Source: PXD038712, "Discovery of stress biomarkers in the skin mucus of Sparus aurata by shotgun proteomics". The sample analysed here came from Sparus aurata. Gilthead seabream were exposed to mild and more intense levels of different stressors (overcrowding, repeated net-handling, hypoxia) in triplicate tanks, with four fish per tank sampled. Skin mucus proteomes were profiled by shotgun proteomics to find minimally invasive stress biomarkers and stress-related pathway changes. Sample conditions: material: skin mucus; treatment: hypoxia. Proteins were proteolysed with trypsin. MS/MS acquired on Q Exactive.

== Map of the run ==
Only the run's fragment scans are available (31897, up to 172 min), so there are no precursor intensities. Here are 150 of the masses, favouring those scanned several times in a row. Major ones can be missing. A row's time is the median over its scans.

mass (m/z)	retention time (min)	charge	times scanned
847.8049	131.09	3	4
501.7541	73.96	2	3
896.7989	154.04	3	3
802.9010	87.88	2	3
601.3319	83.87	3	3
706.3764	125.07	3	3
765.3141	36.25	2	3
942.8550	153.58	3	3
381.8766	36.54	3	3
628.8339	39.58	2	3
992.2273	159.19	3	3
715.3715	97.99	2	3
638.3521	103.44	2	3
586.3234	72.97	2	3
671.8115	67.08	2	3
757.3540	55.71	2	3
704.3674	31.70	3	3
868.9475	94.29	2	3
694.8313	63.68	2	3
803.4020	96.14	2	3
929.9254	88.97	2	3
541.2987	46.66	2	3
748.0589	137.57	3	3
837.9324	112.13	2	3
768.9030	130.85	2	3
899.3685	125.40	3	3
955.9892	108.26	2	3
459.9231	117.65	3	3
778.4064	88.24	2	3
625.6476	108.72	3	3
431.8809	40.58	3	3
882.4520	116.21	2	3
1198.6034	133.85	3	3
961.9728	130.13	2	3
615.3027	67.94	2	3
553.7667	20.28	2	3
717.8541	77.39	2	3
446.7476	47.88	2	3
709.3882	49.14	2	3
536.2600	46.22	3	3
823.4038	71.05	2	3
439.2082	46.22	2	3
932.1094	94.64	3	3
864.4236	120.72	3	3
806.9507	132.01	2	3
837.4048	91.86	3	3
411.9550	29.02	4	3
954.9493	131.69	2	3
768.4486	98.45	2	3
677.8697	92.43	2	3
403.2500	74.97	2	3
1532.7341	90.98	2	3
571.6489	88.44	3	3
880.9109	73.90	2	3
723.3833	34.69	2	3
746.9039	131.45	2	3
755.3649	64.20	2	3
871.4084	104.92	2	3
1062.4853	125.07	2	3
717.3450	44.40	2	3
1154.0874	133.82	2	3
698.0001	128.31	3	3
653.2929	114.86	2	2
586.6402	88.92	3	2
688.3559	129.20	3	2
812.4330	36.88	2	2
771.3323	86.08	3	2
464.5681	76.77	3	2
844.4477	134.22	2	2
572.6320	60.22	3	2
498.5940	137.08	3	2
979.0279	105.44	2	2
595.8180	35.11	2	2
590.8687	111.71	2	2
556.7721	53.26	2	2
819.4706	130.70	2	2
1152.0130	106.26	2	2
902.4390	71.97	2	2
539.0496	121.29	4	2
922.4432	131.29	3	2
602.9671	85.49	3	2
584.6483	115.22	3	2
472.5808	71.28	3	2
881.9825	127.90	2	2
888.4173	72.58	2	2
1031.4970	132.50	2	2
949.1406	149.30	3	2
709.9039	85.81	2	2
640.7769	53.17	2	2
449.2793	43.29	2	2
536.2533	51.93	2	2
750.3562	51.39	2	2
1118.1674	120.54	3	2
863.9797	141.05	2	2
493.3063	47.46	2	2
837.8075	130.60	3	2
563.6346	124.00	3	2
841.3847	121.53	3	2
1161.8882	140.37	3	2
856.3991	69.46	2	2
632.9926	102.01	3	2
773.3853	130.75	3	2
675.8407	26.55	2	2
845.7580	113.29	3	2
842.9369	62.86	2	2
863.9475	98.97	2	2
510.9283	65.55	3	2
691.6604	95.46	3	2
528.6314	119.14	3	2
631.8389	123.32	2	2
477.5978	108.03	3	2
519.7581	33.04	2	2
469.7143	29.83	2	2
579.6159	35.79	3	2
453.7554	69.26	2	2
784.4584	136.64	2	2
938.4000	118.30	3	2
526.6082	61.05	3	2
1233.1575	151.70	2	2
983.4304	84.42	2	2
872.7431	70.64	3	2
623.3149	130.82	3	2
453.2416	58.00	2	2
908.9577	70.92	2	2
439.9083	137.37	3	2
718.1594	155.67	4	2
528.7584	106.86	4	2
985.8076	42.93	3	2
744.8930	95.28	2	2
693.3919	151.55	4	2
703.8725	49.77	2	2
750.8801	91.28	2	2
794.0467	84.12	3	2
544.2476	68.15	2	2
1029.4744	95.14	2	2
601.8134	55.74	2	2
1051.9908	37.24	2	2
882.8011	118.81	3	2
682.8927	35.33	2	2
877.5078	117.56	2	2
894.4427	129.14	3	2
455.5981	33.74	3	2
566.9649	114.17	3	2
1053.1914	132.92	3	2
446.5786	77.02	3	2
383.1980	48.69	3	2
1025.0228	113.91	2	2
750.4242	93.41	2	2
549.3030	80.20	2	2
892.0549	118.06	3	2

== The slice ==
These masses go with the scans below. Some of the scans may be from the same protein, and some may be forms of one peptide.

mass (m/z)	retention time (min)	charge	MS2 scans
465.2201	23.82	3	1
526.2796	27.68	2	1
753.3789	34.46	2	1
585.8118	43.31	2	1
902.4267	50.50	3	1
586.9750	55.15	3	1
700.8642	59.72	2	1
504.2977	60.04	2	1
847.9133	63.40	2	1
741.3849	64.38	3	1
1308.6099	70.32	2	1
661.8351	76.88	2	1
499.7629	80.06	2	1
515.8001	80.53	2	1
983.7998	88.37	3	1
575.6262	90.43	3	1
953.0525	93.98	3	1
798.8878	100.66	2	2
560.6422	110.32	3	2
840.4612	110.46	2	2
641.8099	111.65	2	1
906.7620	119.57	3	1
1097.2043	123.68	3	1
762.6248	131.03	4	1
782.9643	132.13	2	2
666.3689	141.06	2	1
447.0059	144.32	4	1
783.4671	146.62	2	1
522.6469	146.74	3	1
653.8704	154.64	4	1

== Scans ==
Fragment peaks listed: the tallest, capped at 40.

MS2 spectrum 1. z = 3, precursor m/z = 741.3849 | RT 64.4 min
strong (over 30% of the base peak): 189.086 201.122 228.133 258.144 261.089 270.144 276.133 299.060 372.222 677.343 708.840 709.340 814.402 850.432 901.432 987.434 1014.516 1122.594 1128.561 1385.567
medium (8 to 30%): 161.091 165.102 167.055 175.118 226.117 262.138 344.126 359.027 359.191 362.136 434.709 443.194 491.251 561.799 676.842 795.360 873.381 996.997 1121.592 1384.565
Peak identities:
814.40: y7
901.43: y8 +S
1014.52: y9 +L
1128.56: y10 +N
189.09: b2 +ST
359.19: b4 +VA
434.71: b8^2
491.25: b9^2 +L
258.14: y2-H2O
270.14: b3-H2O
161.09: a2
Candidates, best first:
- STVADKHELLNLSSSNHLEK, probable
Protein: Eukaryotic translation initiation factor 3 subunit H (EIF3H, A0A671X900)

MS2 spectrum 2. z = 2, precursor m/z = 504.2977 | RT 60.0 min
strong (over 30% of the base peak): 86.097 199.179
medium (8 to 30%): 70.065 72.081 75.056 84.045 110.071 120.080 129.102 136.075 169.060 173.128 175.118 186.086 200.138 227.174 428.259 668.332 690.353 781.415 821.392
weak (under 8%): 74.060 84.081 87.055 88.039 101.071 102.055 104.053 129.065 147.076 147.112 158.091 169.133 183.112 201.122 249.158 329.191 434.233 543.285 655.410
Peak identities:
175.12: y1 +R
668.33: y6
781.42: y7 +I
227.17: b2 +LL
158.09: y1-NH3
199.18: a2
101.07: internal-AG-CO
129.07: internal-AG
74.06: immonium T
86.10: immonium L/I
136.08: immonium Y
Candidates, best first:
- LLIYTAGTR, possible
- LLIYAASTR, unlikely
Different peptides fit this precursor.
Probably co-isolated: GQMFDVGPR, charge 2, m/z 503.74; its peaks: b2 186.09, y3 329.19, y4 428.26, y5 543.29, y6 690.35, y7 821.39

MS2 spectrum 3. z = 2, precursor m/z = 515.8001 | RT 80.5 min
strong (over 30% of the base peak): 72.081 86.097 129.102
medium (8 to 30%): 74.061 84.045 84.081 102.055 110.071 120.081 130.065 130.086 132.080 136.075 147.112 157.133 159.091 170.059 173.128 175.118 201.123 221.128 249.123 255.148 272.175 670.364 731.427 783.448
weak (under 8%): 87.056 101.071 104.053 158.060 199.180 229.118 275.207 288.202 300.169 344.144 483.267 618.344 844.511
Peak identities:
147.11: y1 +K
275.21: y2 +K
618.34: y5 +DDL
731.43: y6 +I
844.51: y7 +L
300.17: b2 +WL
129.10: y1-H2O
130.09: y1-NH3
272.18: a2
344.14: internal-IDD
84.08: immonium K-NH3
86.10: immonium L/I
159.09: immonium W
Candidates, best first:
- WLIDDLKK, confident
Protein: PYD and CARD domain containing (LOC115567534, A0A671Y652)

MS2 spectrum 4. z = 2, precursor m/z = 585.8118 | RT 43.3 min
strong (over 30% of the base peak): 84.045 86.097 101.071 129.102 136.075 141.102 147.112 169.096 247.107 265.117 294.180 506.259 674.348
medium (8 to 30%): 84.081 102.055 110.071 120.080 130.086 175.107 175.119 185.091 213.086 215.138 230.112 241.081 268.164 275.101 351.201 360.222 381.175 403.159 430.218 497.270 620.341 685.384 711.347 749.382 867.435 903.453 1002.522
Peak identities:
147.11: y1 +K
294.18: y2 +F
506.26: y4 +PD
674.35: y6 +PA
903.45: y8 +TQ
1002.52: y9 +V
169.10: b2 +PA
268.16: b3 +V
497.27: b5 +TQ
129.10: y1-H2O
130.09: y1-NH3
351.20: b4-H2O
141.10: a2
185.09: internal-PD-CO
213.09: internal-PD
230.11: internal-TQ
381.18: internal-PAPD
84.05: immonium Q-NH3
84.08: immonium K-NH3
101.07: immonium Q
120.08: immonium F
Candidates, best first:
- PAVTQPAPDFK, confident
Protein: Thioredoxin-dependent peroxide reductase, mitochondrial (PRDX3, A0A671XM95)

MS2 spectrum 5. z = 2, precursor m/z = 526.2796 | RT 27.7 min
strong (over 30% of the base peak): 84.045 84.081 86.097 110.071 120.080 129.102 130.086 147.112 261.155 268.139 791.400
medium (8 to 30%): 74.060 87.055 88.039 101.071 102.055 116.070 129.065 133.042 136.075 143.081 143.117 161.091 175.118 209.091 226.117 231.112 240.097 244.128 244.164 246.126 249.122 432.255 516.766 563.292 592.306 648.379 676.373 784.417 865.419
Peak identities:
147.11: y1 +K
261.16: y2 +N
784.42: y7
268.14: b2 +(pyro)-QR
563.29: b5 +PPT
676.37: b6 +I
791.40: b7 +D
129.10: y1-H2O
130.09: y1-NH3
244.13: y2-NH3
84.05: a1
648.38: a6
74.06: immonium T
84.08: immonium K-NH3
86.10: immonium L/I
87.06: immonium N
88.04: immonium D
101.07: immonium Q
Candidates, best first:
- (pyro)-QRPPTIDNK, confident
Protein: Poly [ADP-ribose] polymerase (PARP3, A0A671UE98)

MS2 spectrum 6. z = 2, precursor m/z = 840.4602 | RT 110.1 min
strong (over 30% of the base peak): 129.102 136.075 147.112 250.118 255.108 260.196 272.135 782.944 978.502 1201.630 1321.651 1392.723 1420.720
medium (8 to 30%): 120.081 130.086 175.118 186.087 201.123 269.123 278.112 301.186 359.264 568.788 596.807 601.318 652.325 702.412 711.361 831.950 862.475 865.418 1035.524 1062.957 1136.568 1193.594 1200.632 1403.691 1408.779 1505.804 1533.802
Peak identities:
147.11: y1 +K
260.20: y2 +I
359.26: y3 +V
702.41: y7
1408.78: y13
782.94: y14^2 +R
272.14: b2 +DR
865.42: b7
978.50: b8 +L
1035.52: b9 +G
1136.57: b10 +T
568.79: b10^2
1193.59: b11 +G
1321.65: b12 +Q
1420.72: b13 +V
1533.80: b14 +I
129.10: y1-H2O
130.09: y1-NH3
255.11: b2-NH3
652.33: b12-H2O^2
1403.69: b13-NH3
1392.72: a13
1505.80: a14
831.95: precursor-NH3^2
186.09: internal-GQ
120.08: immonium F
Candidates, best first:
- DRPFTFTLGTGQVIK, confident
Protein: peptidylprolyl isomerase (FKBP2, A0A671YQ54)

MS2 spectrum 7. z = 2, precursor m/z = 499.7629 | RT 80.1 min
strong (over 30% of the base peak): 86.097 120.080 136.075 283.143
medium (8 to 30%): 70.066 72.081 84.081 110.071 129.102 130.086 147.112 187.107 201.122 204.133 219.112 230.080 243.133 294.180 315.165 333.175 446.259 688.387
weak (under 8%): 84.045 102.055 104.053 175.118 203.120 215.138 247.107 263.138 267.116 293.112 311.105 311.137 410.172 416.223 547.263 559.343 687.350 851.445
Peak identities:
147.11: y1 +K
204.13: y2 +G
333.18: y3 +E
446.26: y4 +L
559.34: y5 +I
688.39: y6 +E
851.45: y7 +Y
311.14: b2 +FY
129.10: y1-H2O
130.09: y1-NH3
187.11: y2-NH3
315.17: y3-H2O
283.14: a2
215.14: internal-EI-CO
243.13: internal-EI
293.11: internal-YE
84.05: immonium E-H2O
84.08: immonium K-NH3
86.10: immonium L/I
102.06: immonium E
120.08: immonium F
136.08: immonium Y
Candidates, best first:
- FYEILEGK, confident
Protein: PYD and CARD domain containing (LOC115567534, A0A671Y652)

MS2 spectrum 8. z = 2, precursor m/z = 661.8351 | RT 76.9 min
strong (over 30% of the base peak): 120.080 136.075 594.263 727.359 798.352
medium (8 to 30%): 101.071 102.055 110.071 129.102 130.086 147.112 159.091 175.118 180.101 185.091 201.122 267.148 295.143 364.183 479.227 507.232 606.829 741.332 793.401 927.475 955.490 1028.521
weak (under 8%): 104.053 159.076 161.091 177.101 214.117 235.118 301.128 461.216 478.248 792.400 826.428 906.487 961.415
Peak identities:
175.12: y1 +R
727.36: y6
364.18: y6^2
826.43: y7 +V
927.48: y8 +T
1028.52: y9 +T
295.14: b2 +FF
479.23: b4-H2O
267.15: a2
201.12: internal-TV
235.12: internal-PH
110.07: immonium H
120.08: immonium F
Candidates, best first:
- FFTTVPHNFGR, confident
Protein: Poly [ADP-ribose] polymerase (PARP3, A0A671UE98)

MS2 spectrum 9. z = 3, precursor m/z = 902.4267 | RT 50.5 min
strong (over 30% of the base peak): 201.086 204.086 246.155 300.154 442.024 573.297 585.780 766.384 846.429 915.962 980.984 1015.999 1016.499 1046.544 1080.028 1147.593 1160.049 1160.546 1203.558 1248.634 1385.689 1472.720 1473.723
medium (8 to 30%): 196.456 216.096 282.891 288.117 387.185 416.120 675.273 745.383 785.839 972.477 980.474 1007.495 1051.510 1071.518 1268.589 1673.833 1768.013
Peak identities:
246.16: y2 +AR
573.30: y5 +PTE
745.38: y7 +TA
846.43: y8 +T
1046.54: y10 +SI
1147.59: y11 +T
1248.63: y12 +T
1385.69: y13 +H
1472.72: y14 +S
915.96: y18^2
980.47: y19^2 +E
1016.00: y20^2 +A
1051.51: y21^2 +A
1080.03: y22^2 +G
1160.05: y23^2 +C(cam)
1203.56: y24^2 +S
300.15: b3 +VAE
387.19: b4 +S
675.27: b7 +C(cam)GA
1007.50: y20-NH3^2
1071.52: y22-NH3^2
201.09: internal-AE
288.12: internal-AES
1016.50: y20^2+i
1160.55: y23^2+i
1473.72: y14+i
Candidates, best first:
- VAESC(cam)GAAESATVSHTTSITTAPTEAR, confident
Protein: Mitotic spindle organizing protein 2B (MZT2B, A0A671TQY2)

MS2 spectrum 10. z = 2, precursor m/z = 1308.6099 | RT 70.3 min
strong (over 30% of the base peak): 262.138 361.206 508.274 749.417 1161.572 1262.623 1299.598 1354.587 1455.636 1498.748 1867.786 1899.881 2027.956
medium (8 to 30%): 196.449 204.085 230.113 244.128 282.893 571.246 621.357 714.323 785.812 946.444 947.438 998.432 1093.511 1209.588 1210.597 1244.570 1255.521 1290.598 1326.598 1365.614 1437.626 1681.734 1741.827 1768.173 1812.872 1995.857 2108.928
Peak identities:
262.14: y2 +DK
361.21: y3 +V
508.27: y4 +F
621.36: y5 +L
749.42: y7 +GA
1161.57: y11
1262.62: y12 +T
1498.75: y14 +HV
1741.83: y17 +GAD
1812.87: y18 +A
1899.88: y19 +S
2027.96: y21 +GA
1093.51: y23^2 +SA
1244.57: y26^2 +SSQ
1255.52: b15
1354.59: b16 +V
1455.64: b17 +T
1681.73: b19 +PE
1867.79: b21 +AD
1995.86: b23 +GA
998.43: b23^2
2108.93: b24 +L
244.13: y2-H2O
571.25: b7-H2O
1437.63: b17-H2O
1326.60: a16
1299.60: precursor-H2O^2
230.11: internal-ASA
Candidates, best first:
- AGSSQSAGASAGADHVTPEADGALFVDK, confident
Protein: a variant or close relative of PYD and CARD domain containing (LOC115567534, A0A671Y652)

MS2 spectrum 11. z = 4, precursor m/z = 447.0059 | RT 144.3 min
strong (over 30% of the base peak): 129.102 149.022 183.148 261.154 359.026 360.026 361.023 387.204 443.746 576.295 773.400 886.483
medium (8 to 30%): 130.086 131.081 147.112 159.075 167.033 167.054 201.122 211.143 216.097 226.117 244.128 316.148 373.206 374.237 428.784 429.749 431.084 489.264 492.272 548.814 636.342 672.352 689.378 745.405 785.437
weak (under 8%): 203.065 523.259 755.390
Peak identities:
147.11: y1 +K
261.15: y2 +N
131.08: y2^2
374.24: y3 +L
489.26: y4 +D
576.30: y5 +S
689.38: y6 +L
159.08: b2 +TG
216.10: b3 +G
523.26: b6 +LGH
636.34: b7 +I
773.40: b8 +H
387.20: b8^2
886.48: b9 +I
443.75: b9^2
492.27: b10^2 +P
548.81: b11^2 +L
129.10: y1-H2O
130.09: y1-NH3
244.13: y2-NH3
672.35: y6-NH3
785.44: y7-NH3
755.39: b8-H2O
745.41: a8
183.15: internal-IP-CO
201.12: internal-LS
203.07: internal-SD
211.14: internal-IP
316.15: internal-LSD
Candidates, best first:
- TGGLGHIHIPLLSDLNK, confident
Protein: Thioredoxin-dependent peroxide reductase, mitochondrial (PRDX3, A0A671XM95)

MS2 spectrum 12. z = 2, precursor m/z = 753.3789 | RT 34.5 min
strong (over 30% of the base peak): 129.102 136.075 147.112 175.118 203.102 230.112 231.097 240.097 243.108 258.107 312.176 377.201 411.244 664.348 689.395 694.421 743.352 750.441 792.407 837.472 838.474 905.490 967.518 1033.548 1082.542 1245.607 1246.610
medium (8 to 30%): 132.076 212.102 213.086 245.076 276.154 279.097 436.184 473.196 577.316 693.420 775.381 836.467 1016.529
Peak identities:
147.11: y1 +K
276.15: y2 +E
377.20: y3 +T
577.32: y5 +SL
664.35: y6 +S
792.41: y7 +Q
905.49: y8 +L
1033.55: y9 +Q
231.10: b2 +TE
473.20: b4 +NQ
129.10: y1-H2O
775.38: y7-NH3
1016.53: y9-NH3
213.09: b2-H2O
203.10: a2
Candidates, best first:
- TENQQLQSSLTEK, confident
Protein: Rab GTPase-binding effector protein 1 (RABEP1, A0A671VKN7)

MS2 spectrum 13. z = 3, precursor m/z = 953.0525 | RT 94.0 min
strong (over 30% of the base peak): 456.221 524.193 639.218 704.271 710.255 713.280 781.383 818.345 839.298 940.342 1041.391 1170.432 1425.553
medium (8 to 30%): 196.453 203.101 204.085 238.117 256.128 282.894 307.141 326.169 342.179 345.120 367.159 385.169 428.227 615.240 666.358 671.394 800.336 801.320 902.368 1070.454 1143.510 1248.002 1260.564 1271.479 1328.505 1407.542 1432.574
Peak identities: none made
Candidates, best first: unknown

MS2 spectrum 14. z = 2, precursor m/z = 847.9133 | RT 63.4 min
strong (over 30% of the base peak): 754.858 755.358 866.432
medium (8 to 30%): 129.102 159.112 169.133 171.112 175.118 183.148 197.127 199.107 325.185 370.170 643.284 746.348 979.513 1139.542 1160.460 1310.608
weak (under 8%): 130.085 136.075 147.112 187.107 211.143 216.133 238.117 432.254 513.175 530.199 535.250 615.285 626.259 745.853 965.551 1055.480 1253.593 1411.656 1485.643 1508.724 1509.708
Peak identities:
175.12: y1 +R
432.25: y4 +SVA
866.43: y8
979.51: y9 +L
1139.54: y10 +C(cam)
1253.59: y11 +N
1310.61: y12 +G
1411.66: y13 +T
754.86: y14^2 +P
187.11: b2 +SV
745.85: y14-H2O^2
746.35: y14-NH3^2
159.11: a2
169.13: internal-VP-CO
171.11: internal-VA
183.15: internal-LP-CO
197.13: internal-VP
199.11: internal-PT
211.14: internal-LP
370.17: internal-PTGN
530.20: internal-PTGNC(cam)
643.28: internal-PTGNC(cam)L
136.08: immonium Y
755.36: y14^2+i
Candidates, best first:
- SVPTGNC(cam)LPSSYSVAR, confident
Protein: PRKC, apoptosis, WT1, regulator (PAWR, A0A671XCL4)

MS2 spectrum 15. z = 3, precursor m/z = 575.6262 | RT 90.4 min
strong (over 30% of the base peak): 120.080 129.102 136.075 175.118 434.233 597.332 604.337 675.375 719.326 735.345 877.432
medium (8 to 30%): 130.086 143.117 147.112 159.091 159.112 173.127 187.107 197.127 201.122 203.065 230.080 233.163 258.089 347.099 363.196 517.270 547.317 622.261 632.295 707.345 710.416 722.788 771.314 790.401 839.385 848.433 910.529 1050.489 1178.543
Peak identities:
175.12: y1 +R
363.20: y3 +TS
434.23: y4 +A
547.32: y5 +I
604.34: y6 +G
675.38: y7 +A
790.40: y8 +D
877.43: y9 +S
622.26: b5
735.35: b6 +L
848.43: b7 +I
1050.49: b9 +SD
1178.54: b11 +AG
173.13: internal-IS-CO
201.12: internal-IS
203.07: internal-SD
347.10: internal-C(cam)DA
120.08: immonium F
Candidates, best first:
- KFC(cam)DALISDAGIATSR, confident
Protein: PYD and CARD domain containing (LOC115567534, A0A671Y652)

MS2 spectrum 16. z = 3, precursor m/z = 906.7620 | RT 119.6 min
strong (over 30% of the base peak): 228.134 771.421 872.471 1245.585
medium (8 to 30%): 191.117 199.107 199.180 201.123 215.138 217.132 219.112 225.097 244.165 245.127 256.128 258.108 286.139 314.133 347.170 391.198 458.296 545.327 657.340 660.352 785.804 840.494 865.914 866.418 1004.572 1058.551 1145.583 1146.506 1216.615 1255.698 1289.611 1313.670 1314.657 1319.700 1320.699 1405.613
Peak identities:
458.30: y4
545.33: y5 +S
771.42: y7 +PE
872.47: y8 +T
1058.55: y9 +W
1145.58: y10 +S
1216.62: y11 +A
1313.67: y12 +P
657.34: y12^2
219.11: b2 +AF
347.17: b3 +Q
1245.59: b11
1405.61: b12 +C(cam)
191.12: a2
199.11: internal-TP
215.14: internal-TI
256.13: internal-PAS
286.14: internal-GEV
314.13: internal-PES
Candidates, best first:
- AFQFVETHGEVC(cam)PASWTPESPTIK, confident
Protein: Thioredoxin-dependent peroxide reductase, mitochondrial (PRDX3, A0A671XM95)

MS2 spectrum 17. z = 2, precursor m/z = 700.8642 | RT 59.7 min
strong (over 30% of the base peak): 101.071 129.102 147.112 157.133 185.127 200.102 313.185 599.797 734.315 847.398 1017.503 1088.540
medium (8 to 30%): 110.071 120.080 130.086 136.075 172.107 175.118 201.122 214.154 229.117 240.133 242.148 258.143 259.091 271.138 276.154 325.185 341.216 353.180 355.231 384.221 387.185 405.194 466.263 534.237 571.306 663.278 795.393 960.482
Peak identities:
147.11: y1 +K
276.15: y2 +E
405.19: y3 +E
534.24: y4 +E
663.28: y5 +E
734.32: y6 +A
847.40: y7 +L
960.48: y8 +L
1017.50: y9 +G
1088.54: y10 +A
185.13: b2 +LA
313.19: b3 +Q
384.22: b4 +A
129.10: y1-H2O
130.09: y1-NH3
258.14: y2-H2O
387.19: y3-H2O
599.80: y11-H2O^2
157.13: a2
172.11: internal-AQ-CO
200.10: internal-AQ
242.15: internal-AGL
259.09: internal-EE
271.14: internal-AQA
355.23: internal-AGLL
101.07: immonium Q
Candidates, best first:
- LAQAGLLAEEEEK, confident
Protein: DEF6 guanine nucleotide exchange factor a (DEF6, A0A671YMX4)

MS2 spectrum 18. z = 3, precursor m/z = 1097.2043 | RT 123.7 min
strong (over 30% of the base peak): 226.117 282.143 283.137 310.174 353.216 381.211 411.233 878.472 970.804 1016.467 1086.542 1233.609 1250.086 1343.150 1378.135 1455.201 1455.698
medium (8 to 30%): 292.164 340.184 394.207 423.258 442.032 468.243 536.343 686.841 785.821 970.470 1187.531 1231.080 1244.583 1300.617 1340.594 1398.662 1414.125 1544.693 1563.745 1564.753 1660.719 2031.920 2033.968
Peak identities:
310.17: y2 +YK
423.26: y3 +I
536.34: y4 +L
1086.54: y9
1233.61: y10 +F
2031.92: y17
1016.47: y17^2
1250.09: y21^2
1455.20: y25^2
282.14: b3 +(pyro)-QVA
381.21: b4 +V
292.16: y2-H2O
1563.75: b28-NH3^2
353.22: a4
283.14: internal-PQG
340.18: internal-PIE
411.23: internal-PQGK
468.24: internal-PIEQ
1455.70: y25^2+i
Candidates, best first:
- (pyro)-QVAVPQGKPIEQPQFSDSHFGNSEYLIYK, probable
Protein: Poly [ADP-ribose] polymerase (PARP3, A0A671UE98)

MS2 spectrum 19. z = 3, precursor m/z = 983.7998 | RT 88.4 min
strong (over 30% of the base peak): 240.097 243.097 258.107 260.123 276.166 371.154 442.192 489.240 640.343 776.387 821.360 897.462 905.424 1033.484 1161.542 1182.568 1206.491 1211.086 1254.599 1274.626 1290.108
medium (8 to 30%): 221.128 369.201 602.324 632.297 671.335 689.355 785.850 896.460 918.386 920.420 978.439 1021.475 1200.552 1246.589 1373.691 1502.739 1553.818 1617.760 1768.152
Peak identities:
489.24: y4
602.32: y5 +L
689.36: y6 +S
776.39: y7 +S
905.42: y8 +E
1033.48: y9 +Q
1161.54: y10 +Q
1274.63: y11 +L
1373.69: y12 +V
1502.74: y13 +E
1617.76: y14 +D
1182.57: y21^2
1211.09: y22^2 +G
1254.60: y23^2 +S
1290.11: y24^2 +A
243.10: b2 +(ac)-AE
371.15: b3 +Q
442.19: b4 +A
240.10: internal-EQ-H2O
258.11: internal-EQ
Candidates, best first:
- (ac)-AEQASGPPLSSQHDEVLQQESSLGQER, confident
Protein: Rab GTPase-binding effector protein 1 (RABEP1, A0A671VKN7)

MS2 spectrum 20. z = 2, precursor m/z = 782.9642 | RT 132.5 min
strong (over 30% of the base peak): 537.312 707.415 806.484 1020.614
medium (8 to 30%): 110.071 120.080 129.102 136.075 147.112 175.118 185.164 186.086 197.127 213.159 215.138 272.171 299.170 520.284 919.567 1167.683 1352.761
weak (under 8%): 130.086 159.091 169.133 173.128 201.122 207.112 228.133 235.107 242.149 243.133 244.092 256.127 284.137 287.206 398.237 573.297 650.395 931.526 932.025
Peak identities:
175.12: y1 +R
272.17: y2 +P
537.31: y5 +PPA
650.40: y6 +I
707.42: y7 +G
806.48: y8 +V
919.57: y9 +L
1020.61: y10 +T
1167.68: y11 +F
1352.76: y13 +GQ
213.16: b2 +VL
398.24: b4 +GQ
520.28: y5-NH3
185.16: a2
186.09: internal-GQ
197.13: internal-TL-H2O
215.14: internal-TL
299.17: internal-LGQ
120.08: immonium F
Candidates, best first:
- VLGQFTLVGIPPAPR, confident
Protein: Stress-70 protein, mitochondrial (HSPA9, A0A671VRA1)

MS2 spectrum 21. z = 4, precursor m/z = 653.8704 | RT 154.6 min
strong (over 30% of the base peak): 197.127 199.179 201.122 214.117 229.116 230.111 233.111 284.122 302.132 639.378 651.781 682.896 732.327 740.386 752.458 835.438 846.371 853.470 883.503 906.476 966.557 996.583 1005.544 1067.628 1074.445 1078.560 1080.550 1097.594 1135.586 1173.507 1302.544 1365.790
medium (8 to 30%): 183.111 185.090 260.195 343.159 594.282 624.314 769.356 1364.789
Peak identities:
260.20: y2 +IK
639.38: y5 +HEL
752.46: y6 +L
883.50: y7 +M
996.58: y8 +I
1067.63: y9 +A
1364.79: y12 +PSI
682.90: y12^2
1078.56: b11
1135.59: b12 +G
853.47: y16-NH3^2
1365.79: y12+i
Candidates, best first:
- IGPVLSVSHGMGIPSIAIMLHELIK, probable
Protein: Uridine phosphorylase (UPP1, A0A671WNN4)

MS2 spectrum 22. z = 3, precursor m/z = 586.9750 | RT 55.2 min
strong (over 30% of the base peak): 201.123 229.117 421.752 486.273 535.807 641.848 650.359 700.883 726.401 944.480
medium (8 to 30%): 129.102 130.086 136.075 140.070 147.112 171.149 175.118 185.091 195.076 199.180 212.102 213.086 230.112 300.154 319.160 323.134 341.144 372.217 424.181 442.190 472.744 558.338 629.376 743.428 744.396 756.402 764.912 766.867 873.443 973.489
Peak identities:
175.12: y1 +R
743.43: y6
372.22: y6^2
421.75: y7^2 +V
486.27: y8^2 +E
535.81: y9^2 +V
650.36: y11^2 +QT
700.88: y12^2 +T
764.91: y13^2 +Q
726.40: y6-NH3
641.85: y11-NH3^2
756.40: y13-NH3^2
213.09: b2-H2O
341.14: b3-H2O
442.19: b4-H2O
201.12: internal-TV
212.10: internal-TQ-H2O
229.12: internal-VE
230.11: internal-TQ
Candidates, best first:
- ETQTQTVEVPFRPAR, confident
Protein: Cytoplasmic aconitate hydratase (ACO1, A0A671UBD4)

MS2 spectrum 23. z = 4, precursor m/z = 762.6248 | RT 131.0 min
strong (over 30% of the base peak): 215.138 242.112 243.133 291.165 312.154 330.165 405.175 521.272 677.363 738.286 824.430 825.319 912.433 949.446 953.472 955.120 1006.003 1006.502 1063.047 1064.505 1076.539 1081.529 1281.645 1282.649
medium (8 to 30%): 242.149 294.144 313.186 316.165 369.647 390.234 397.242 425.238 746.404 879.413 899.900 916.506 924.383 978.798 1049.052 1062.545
Peak identities:
738.29: y6
369.65: y6^2
825.32: y7 +S
924.38: y8 +V
879.41: y22^3
912.43: y23^3 +V
955.12: y24^3 +Q
978.80: y25^3 +A
313.19: b3 +LAQ
1006.00: b17^2
1062.55: b18^2 +L
397.24: internal-LVSP
1063.05: b18^2+i
Candidates, best first:
- LAQVLDDDERIRDQLETLVSPSC(cam)SC(cam)K, probable
Protein: PDS5 cohesin associated factor B (PDS5B, A0A671XSJ4)
Probably co-isolated: EISIQEFGVMVSGK, charge 2, m/z 762.39; its peaks: b2 243.13, y3 291.17, b3 330.17, y4 390.23, y5 521.27, y7 677.36, y8 824.43, y9 953.47, y10 1081.53, y12 1281.65

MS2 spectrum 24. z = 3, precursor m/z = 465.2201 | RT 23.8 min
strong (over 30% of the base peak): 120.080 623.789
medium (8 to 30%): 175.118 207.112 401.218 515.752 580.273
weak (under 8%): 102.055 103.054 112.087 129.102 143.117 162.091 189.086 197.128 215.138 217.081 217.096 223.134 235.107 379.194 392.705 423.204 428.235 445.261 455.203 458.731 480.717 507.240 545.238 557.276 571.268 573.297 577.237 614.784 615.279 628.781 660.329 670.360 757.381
Peak identities:
175.12: y1 +R
445.26: y3 +NR
223.13: y3^2
401.22: y6^2 +NLE
458.73: y7^2 +D
515.75: y8^2 +N
580.27: y9^2 +E
623.79: y10^2 +S
235.11: b2 +FS
428.24: y3-NH3
557.28: y4-NH3
670.36: y5-NH3
392.71: y6-NH3^2
507.24: y8-NH3^2
571.27: y9-H2O^2
614.78: y10-H2O^2
615.28: y10-NH3^2
217.10: b2-H2O
207.11: a2
189.09: internal-SE-CO
217.08: internal-SE
102.06: immonium E
112.09: immonium R-NH3
120.08: immonium F
Candidates, best first:
- FSENDNLENRR, confident
Protein: Poly [ADP-ribose] polymerase (PARP3, A0A671UE98)

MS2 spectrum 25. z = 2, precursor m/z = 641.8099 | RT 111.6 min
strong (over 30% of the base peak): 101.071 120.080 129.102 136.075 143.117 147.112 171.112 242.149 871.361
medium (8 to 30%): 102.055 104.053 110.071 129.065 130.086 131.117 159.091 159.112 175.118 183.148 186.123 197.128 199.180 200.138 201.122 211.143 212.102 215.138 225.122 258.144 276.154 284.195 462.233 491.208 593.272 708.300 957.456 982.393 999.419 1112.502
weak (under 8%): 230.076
Peak identities:
147.11: y1 +K
276.15: y2 +E
462.23: y3 +W
593.27: y4 +M
708.30: y5 +D
871.36: y6 +Y
999.42: y7 +Q
1112.50: y8 +L
171.11: b2 +GI
284.20: b3 +L
129.10: y1-H2O
130.09: y1-NH3
258.14: y2-H2O
982.39: y7-NH3
491.21: y7-H2O^2
143.12: a2
242.15: internal-LQ
101.07: immonium Q
102.06: immonium E
104.05: immonium M
136.08: immonium Y
159.09: immonium W
Candidates, best first:
- GILQYDMWEK, confident
Protein: Ribonucleoside-diphosphate reductase (RRM1, A0A671VWQ9)

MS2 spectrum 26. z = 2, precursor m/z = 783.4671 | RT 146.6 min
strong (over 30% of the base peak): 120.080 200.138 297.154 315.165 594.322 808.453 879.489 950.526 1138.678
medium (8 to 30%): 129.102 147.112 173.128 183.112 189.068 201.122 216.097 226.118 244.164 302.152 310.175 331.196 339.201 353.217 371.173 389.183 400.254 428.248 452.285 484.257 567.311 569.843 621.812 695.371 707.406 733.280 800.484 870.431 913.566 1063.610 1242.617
Peak identities:
147.11: y1 +K
800.48: y7
913.57: y8 +I
1138.68: y10 +PQ
569.84: y10^2
201.12: b2 +VT
315.17: b3 +N
428.25: b4 +I
129.10: y1-H2O
200.14: y2-H2O
183.11: b2-H2O
297.15: b3-H2O
173.13: a2
400.25: a4
339.20: internal-IPQ
452.29: internal-IPQI
567.31: internal-PQILD
695.37: internal-PQILDQ
Candidates, best first:
- VTNIPQILDQLLAK, probable
Protein: PYD and CARD domain containing (LOC115567534, A0A671Y652)
Probably co-isolated: MGLSLLAATIGGGLYK, charge 2, m/z 782.94; its peaks: b2 189.07, b3 302.15, y2 310.18, b4 389.18, y6 594.32, y7 707.41, y8 808.45, y9 879.49, y10 950.53, y11 1063.61

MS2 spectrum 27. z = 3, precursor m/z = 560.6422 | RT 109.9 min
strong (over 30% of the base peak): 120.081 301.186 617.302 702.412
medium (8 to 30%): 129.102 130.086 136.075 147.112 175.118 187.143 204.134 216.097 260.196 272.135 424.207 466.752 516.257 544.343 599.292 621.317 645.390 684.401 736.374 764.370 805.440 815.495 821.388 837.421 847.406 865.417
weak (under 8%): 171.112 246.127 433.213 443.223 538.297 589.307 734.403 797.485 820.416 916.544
Same neutral mass as scan 6, in a different charge state and at about the same time. Recurring here: scan 6's b2, b7, y1, y2 and y7.
Peak identities:
147.11: y1 +K
260.20: y2 +I
544.34: y5 +GQV
645.39: y6 +T
702.41: y7 +G
815.50: y8 +L
916.54: y9 +T
272.14: b2 +DR
516.26: b4 +PF
617.30: b5 +T
764.37: b6 +F
865.42: b7 +T
433.21: b7^2
129.10: y1-H2O
130.09: y1-NH3
684.40: y7-H2O
797.49: y8-H2O
599.29: b5-H2O
847.41: b7-H2O
424.21: b7-H2O^2
589.31: a5
736.37: a6
837.42: a7
171.11: internal-LG
216.10: internal-GTG
120.08: immonium F
Candidates, best first:
- DRPFTFTLGTGQVIK, confident
Protein: peptidylprolyl isomerase (FKBP2, A0A671YQ54)

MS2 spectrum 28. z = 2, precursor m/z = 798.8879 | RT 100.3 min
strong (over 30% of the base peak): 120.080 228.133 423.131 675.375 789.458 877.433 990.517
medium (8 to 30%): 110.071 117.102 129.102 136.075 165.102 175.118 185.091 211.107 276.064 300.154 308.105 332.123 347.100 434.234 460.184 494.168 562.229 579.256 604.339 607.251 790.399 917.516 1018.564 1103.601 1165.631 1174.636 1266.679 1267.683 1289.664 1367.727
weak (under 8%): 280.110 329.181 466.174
Against scan 15, the neutral mass is about 128.10 Da lighter. The peaks in common include scan 15's y1, y4, y6, y7, y8 and y9. Shifted by that mass: that scan's b5 to 494.17 (b4 here), b6 to 607.25 (b5 here).
Peak identities:
175.12: y1 +R
434.23: y4 +ATS
604.34: y6 +GI
675.38: y7 +A
790.40: y8 +D
877.43: y9 +S
990.52: y10 +I
1103.60: y11 +L
1174.64: y12 +A
1289.66: y13 +D
308.11: b2 +FC(cam)
423.13: b3 +D
494.17: b4 +A
607.25: b5 +L
280.11: a2
466.17: a4
579.26: a5
276.06: internal-C(cam)D
300.15: internal-DAL
347.10: internal-C(cam)DA
460.18: internal-C(cam)DAL
120.08: immonium F
Candidates, best first:
- FC(cam)DALISDAGIATSR, confident
Protein: PYD and CARD domain containing (LOC115567534, A0A671Y652)
Probably co-isolated: VQTTFTQPLYAGLR, charge 2, m/z 797.93; its peaks: b2 228.13, b3 329.18, y7 789.46, y8 917.52, y9 1018.56, y10 1165.63, y11 1266.68, y12 1367.73

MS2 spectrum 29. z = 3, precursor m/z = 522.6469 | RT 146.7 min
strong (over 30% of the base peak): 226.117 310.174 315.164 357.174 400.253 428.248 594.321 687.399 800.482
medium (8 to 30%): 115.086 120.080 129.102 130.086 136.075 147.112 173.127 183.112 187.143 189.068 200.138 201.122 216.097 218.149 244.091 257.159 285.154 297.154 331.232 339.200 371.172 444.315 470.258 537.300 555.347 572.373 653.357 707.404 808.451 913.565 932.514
The same neutral mass as scan 26, in a different charge state and at about the same time. Shared peaks include that scan's b2, b3, b4, y1, y7 and y8.
Peak identities:
147.11: y1 +K
218.15: y2 +A
331.23: y3 +L
444.32: y4 +L
572.37: y5 +Q
687.40: y6 +D
800.48: y7 +L
913.57: y8 +I
201.12: b2 +VT
315.16: b3 +N
428.25: b4 +I
653.36: b6 +PQ
129.10: y1-H2O
130.09: y1-NH3
200.14: y2-H2O
555.35: y5-NH3
183.11: b2-H2O
297.15: b3-H2O
173.13: a2
400.25: a4
216.10: internal-TN
226.12: internal-PQ
244.09: internal-DQ
339.20: internal-IPQ
357.17: internal-LDQ
470.26: internal-QILD
Candidates, best first:
- VTNIPQILDQLLAK, confident
Protein: PYD and CARD domain containing (LOC115567534, A0A671Y652)

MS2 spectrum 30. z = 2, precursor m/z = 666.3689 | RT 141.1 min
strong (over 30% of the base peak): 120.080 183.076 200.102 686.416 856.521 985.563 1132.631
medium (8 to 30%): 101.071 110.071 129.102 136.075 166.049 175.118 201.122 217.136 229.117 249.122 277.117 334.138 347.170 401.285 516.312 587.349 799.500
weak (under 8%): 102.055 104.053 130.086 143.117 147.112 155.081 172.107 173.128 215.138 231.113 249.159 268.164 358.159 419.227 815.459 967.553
Peak identities:
175.12: y1 +R
401.29: y3 +LI
516.31: y4 +D
587.35: y5 +A
686.42: y6 +V
799.50: y7 +I
856.52: y8 +G
985.56: y9 +E
1132.63: y10 +F
200.10: b2 +AQ
347.17: b3 +F
967.55: y9-H2O
183.08: b2-NH3
172.11: a2
201.12: internal-DL-CO
229.12: internal-DL
249.12: internal-FE-CO
277.12: internal-FE
334.14: internal-FEG
101.07: immonium Q
102.06: immonium E
120.08: immonium F
Candidates, best first:
- AQFEGIVADLIR, confident
Protein: Stress-70 protein, mitochondrial (HSPA9, A0A671VRA1)

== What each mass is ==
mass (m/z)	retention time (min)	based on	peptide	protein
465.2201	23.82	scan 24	FSENDNLENRR	PARP3
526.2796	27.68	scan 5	(pyro)-QRPPTIDNK	PARP3
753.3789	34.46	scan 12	TENQQLQSSLTEK	RABEP1
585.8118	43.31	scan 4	PAVTQPAPDFK	PRDX3
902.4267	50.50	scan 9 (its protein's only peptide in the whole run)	VAESC(cam)GAAESATVSHTTSITTAPTEAR	MZT2B (rests on one peptide)
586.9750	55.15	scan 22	ETQTQTVEVPFRPAR	ACO1
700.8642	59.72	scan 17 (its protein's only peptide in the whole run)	LAQAGLLAEEEEK	DEF6 (rests on one peptide)
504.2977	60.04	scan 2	LLIYTAGTR (only a guess)	-
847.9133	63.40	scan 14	SVPTGNC(cam)LPSSYSVAR	PAWR
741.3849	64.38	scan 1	STVADKHELLNLSSSNHLEK	EIF3H
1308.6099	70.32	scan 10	AGSSQSAGASAGADHVTPEADGALFVDK	a variant or close relative of PYD and CARD domain containing (A0A671Y652)
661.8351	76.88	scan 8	FFTTVPHNFGR	PARP3
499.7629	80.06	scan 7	FYEILEGK	PYD and CARD domain containing (A0A671Y652)
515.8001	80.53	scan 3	WLIDDLKK	PYD and CARD domain containing (A0A671Y652)
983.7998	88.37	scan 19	(ac)-AEQASGPPLSSQHDEVLQQESSLGQER	RABEP1
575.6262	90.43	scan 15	KFC(cam)DALISDAGIATSR	PYD and CARD domain containing (A0A671Y652)
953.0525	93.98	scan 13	unlabelled	-
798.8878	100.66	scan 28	FC(cam)DALISDAGIATSR	PYD and CARD domain containing (A0A671Y652)
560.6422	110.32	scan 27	DRPFTFTLGTGQVIK	FKBP2
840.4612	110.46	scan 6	DRPFTFTLGTGQVIK	FKBP2
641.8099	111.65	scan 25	GILQYDMWEK	RRM1
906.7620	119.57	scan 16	AFQFVETHGEVC(cam)PASWTPESPTIK	PRDX3
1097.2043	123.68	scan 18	(pyro)-QVAVPQGKPIEQPQFSDSHFGNSEYLIYK	PARP3
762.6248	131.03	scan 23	LAQVLDDDERIRDQLETLVSPSC(cam)SC(cam)K	PDS5B
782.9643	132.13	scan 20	VLGQFTLVGIPPAPR	HSPA9
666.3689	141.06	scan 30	AQFEGIVADLIR	HSPA9
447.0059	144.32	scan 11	TGGLGHIHIPLLSDLNK	PRDX3
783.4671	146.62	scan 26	VTNIPQILDQLLAK	PYD and CARD domain containing (A0A671Y652)
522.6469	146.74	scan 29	VTNIPQILDQLLAK	PYD and CARD domain containing (A0A671Y652)
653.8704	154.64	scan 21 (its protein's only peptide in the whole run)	IGPVLSVSHGMGIPSIAIMLHELIK	UPP1 (rests on one peptide)

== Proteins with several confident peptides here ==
- Scans 3, 7, 10, 15, 26, 28 and 29: 6 peptides of PYD and CARD domain containing (LOC115567534, A0A671Y652) or of its close relatives.
- Scans 4, 11 and 16: 3 peptides of Thioredoxin-dependent peroxide reductase, mitochondrial (PRDX3, A0A671XM95). These scans cover residues 75-85, 162-178 and 230-253 of its 267 residues.
- Scans 5, 8, 18 and 24: 4 peptides of Poly [ADP-ribose] polymerase (PARP3, A0A671UE98). These scans cover residues 269-288, 385-395 and 502-530 of its 545 residues.
- Scans 12 and 19: 2 peptides of Rab GTPase-binding effector protein 1 (RABEP1, A0A671VKN7). These scans cover residues 2-28 and 747-759 of its 856 residues.
- Scans 20 and 30: 2 peptides of Stress-70 protein, mitochondrial (HSPA9, A0A671VRA1). These scans cover residues 346-357 and 496-510 of its 681 residues.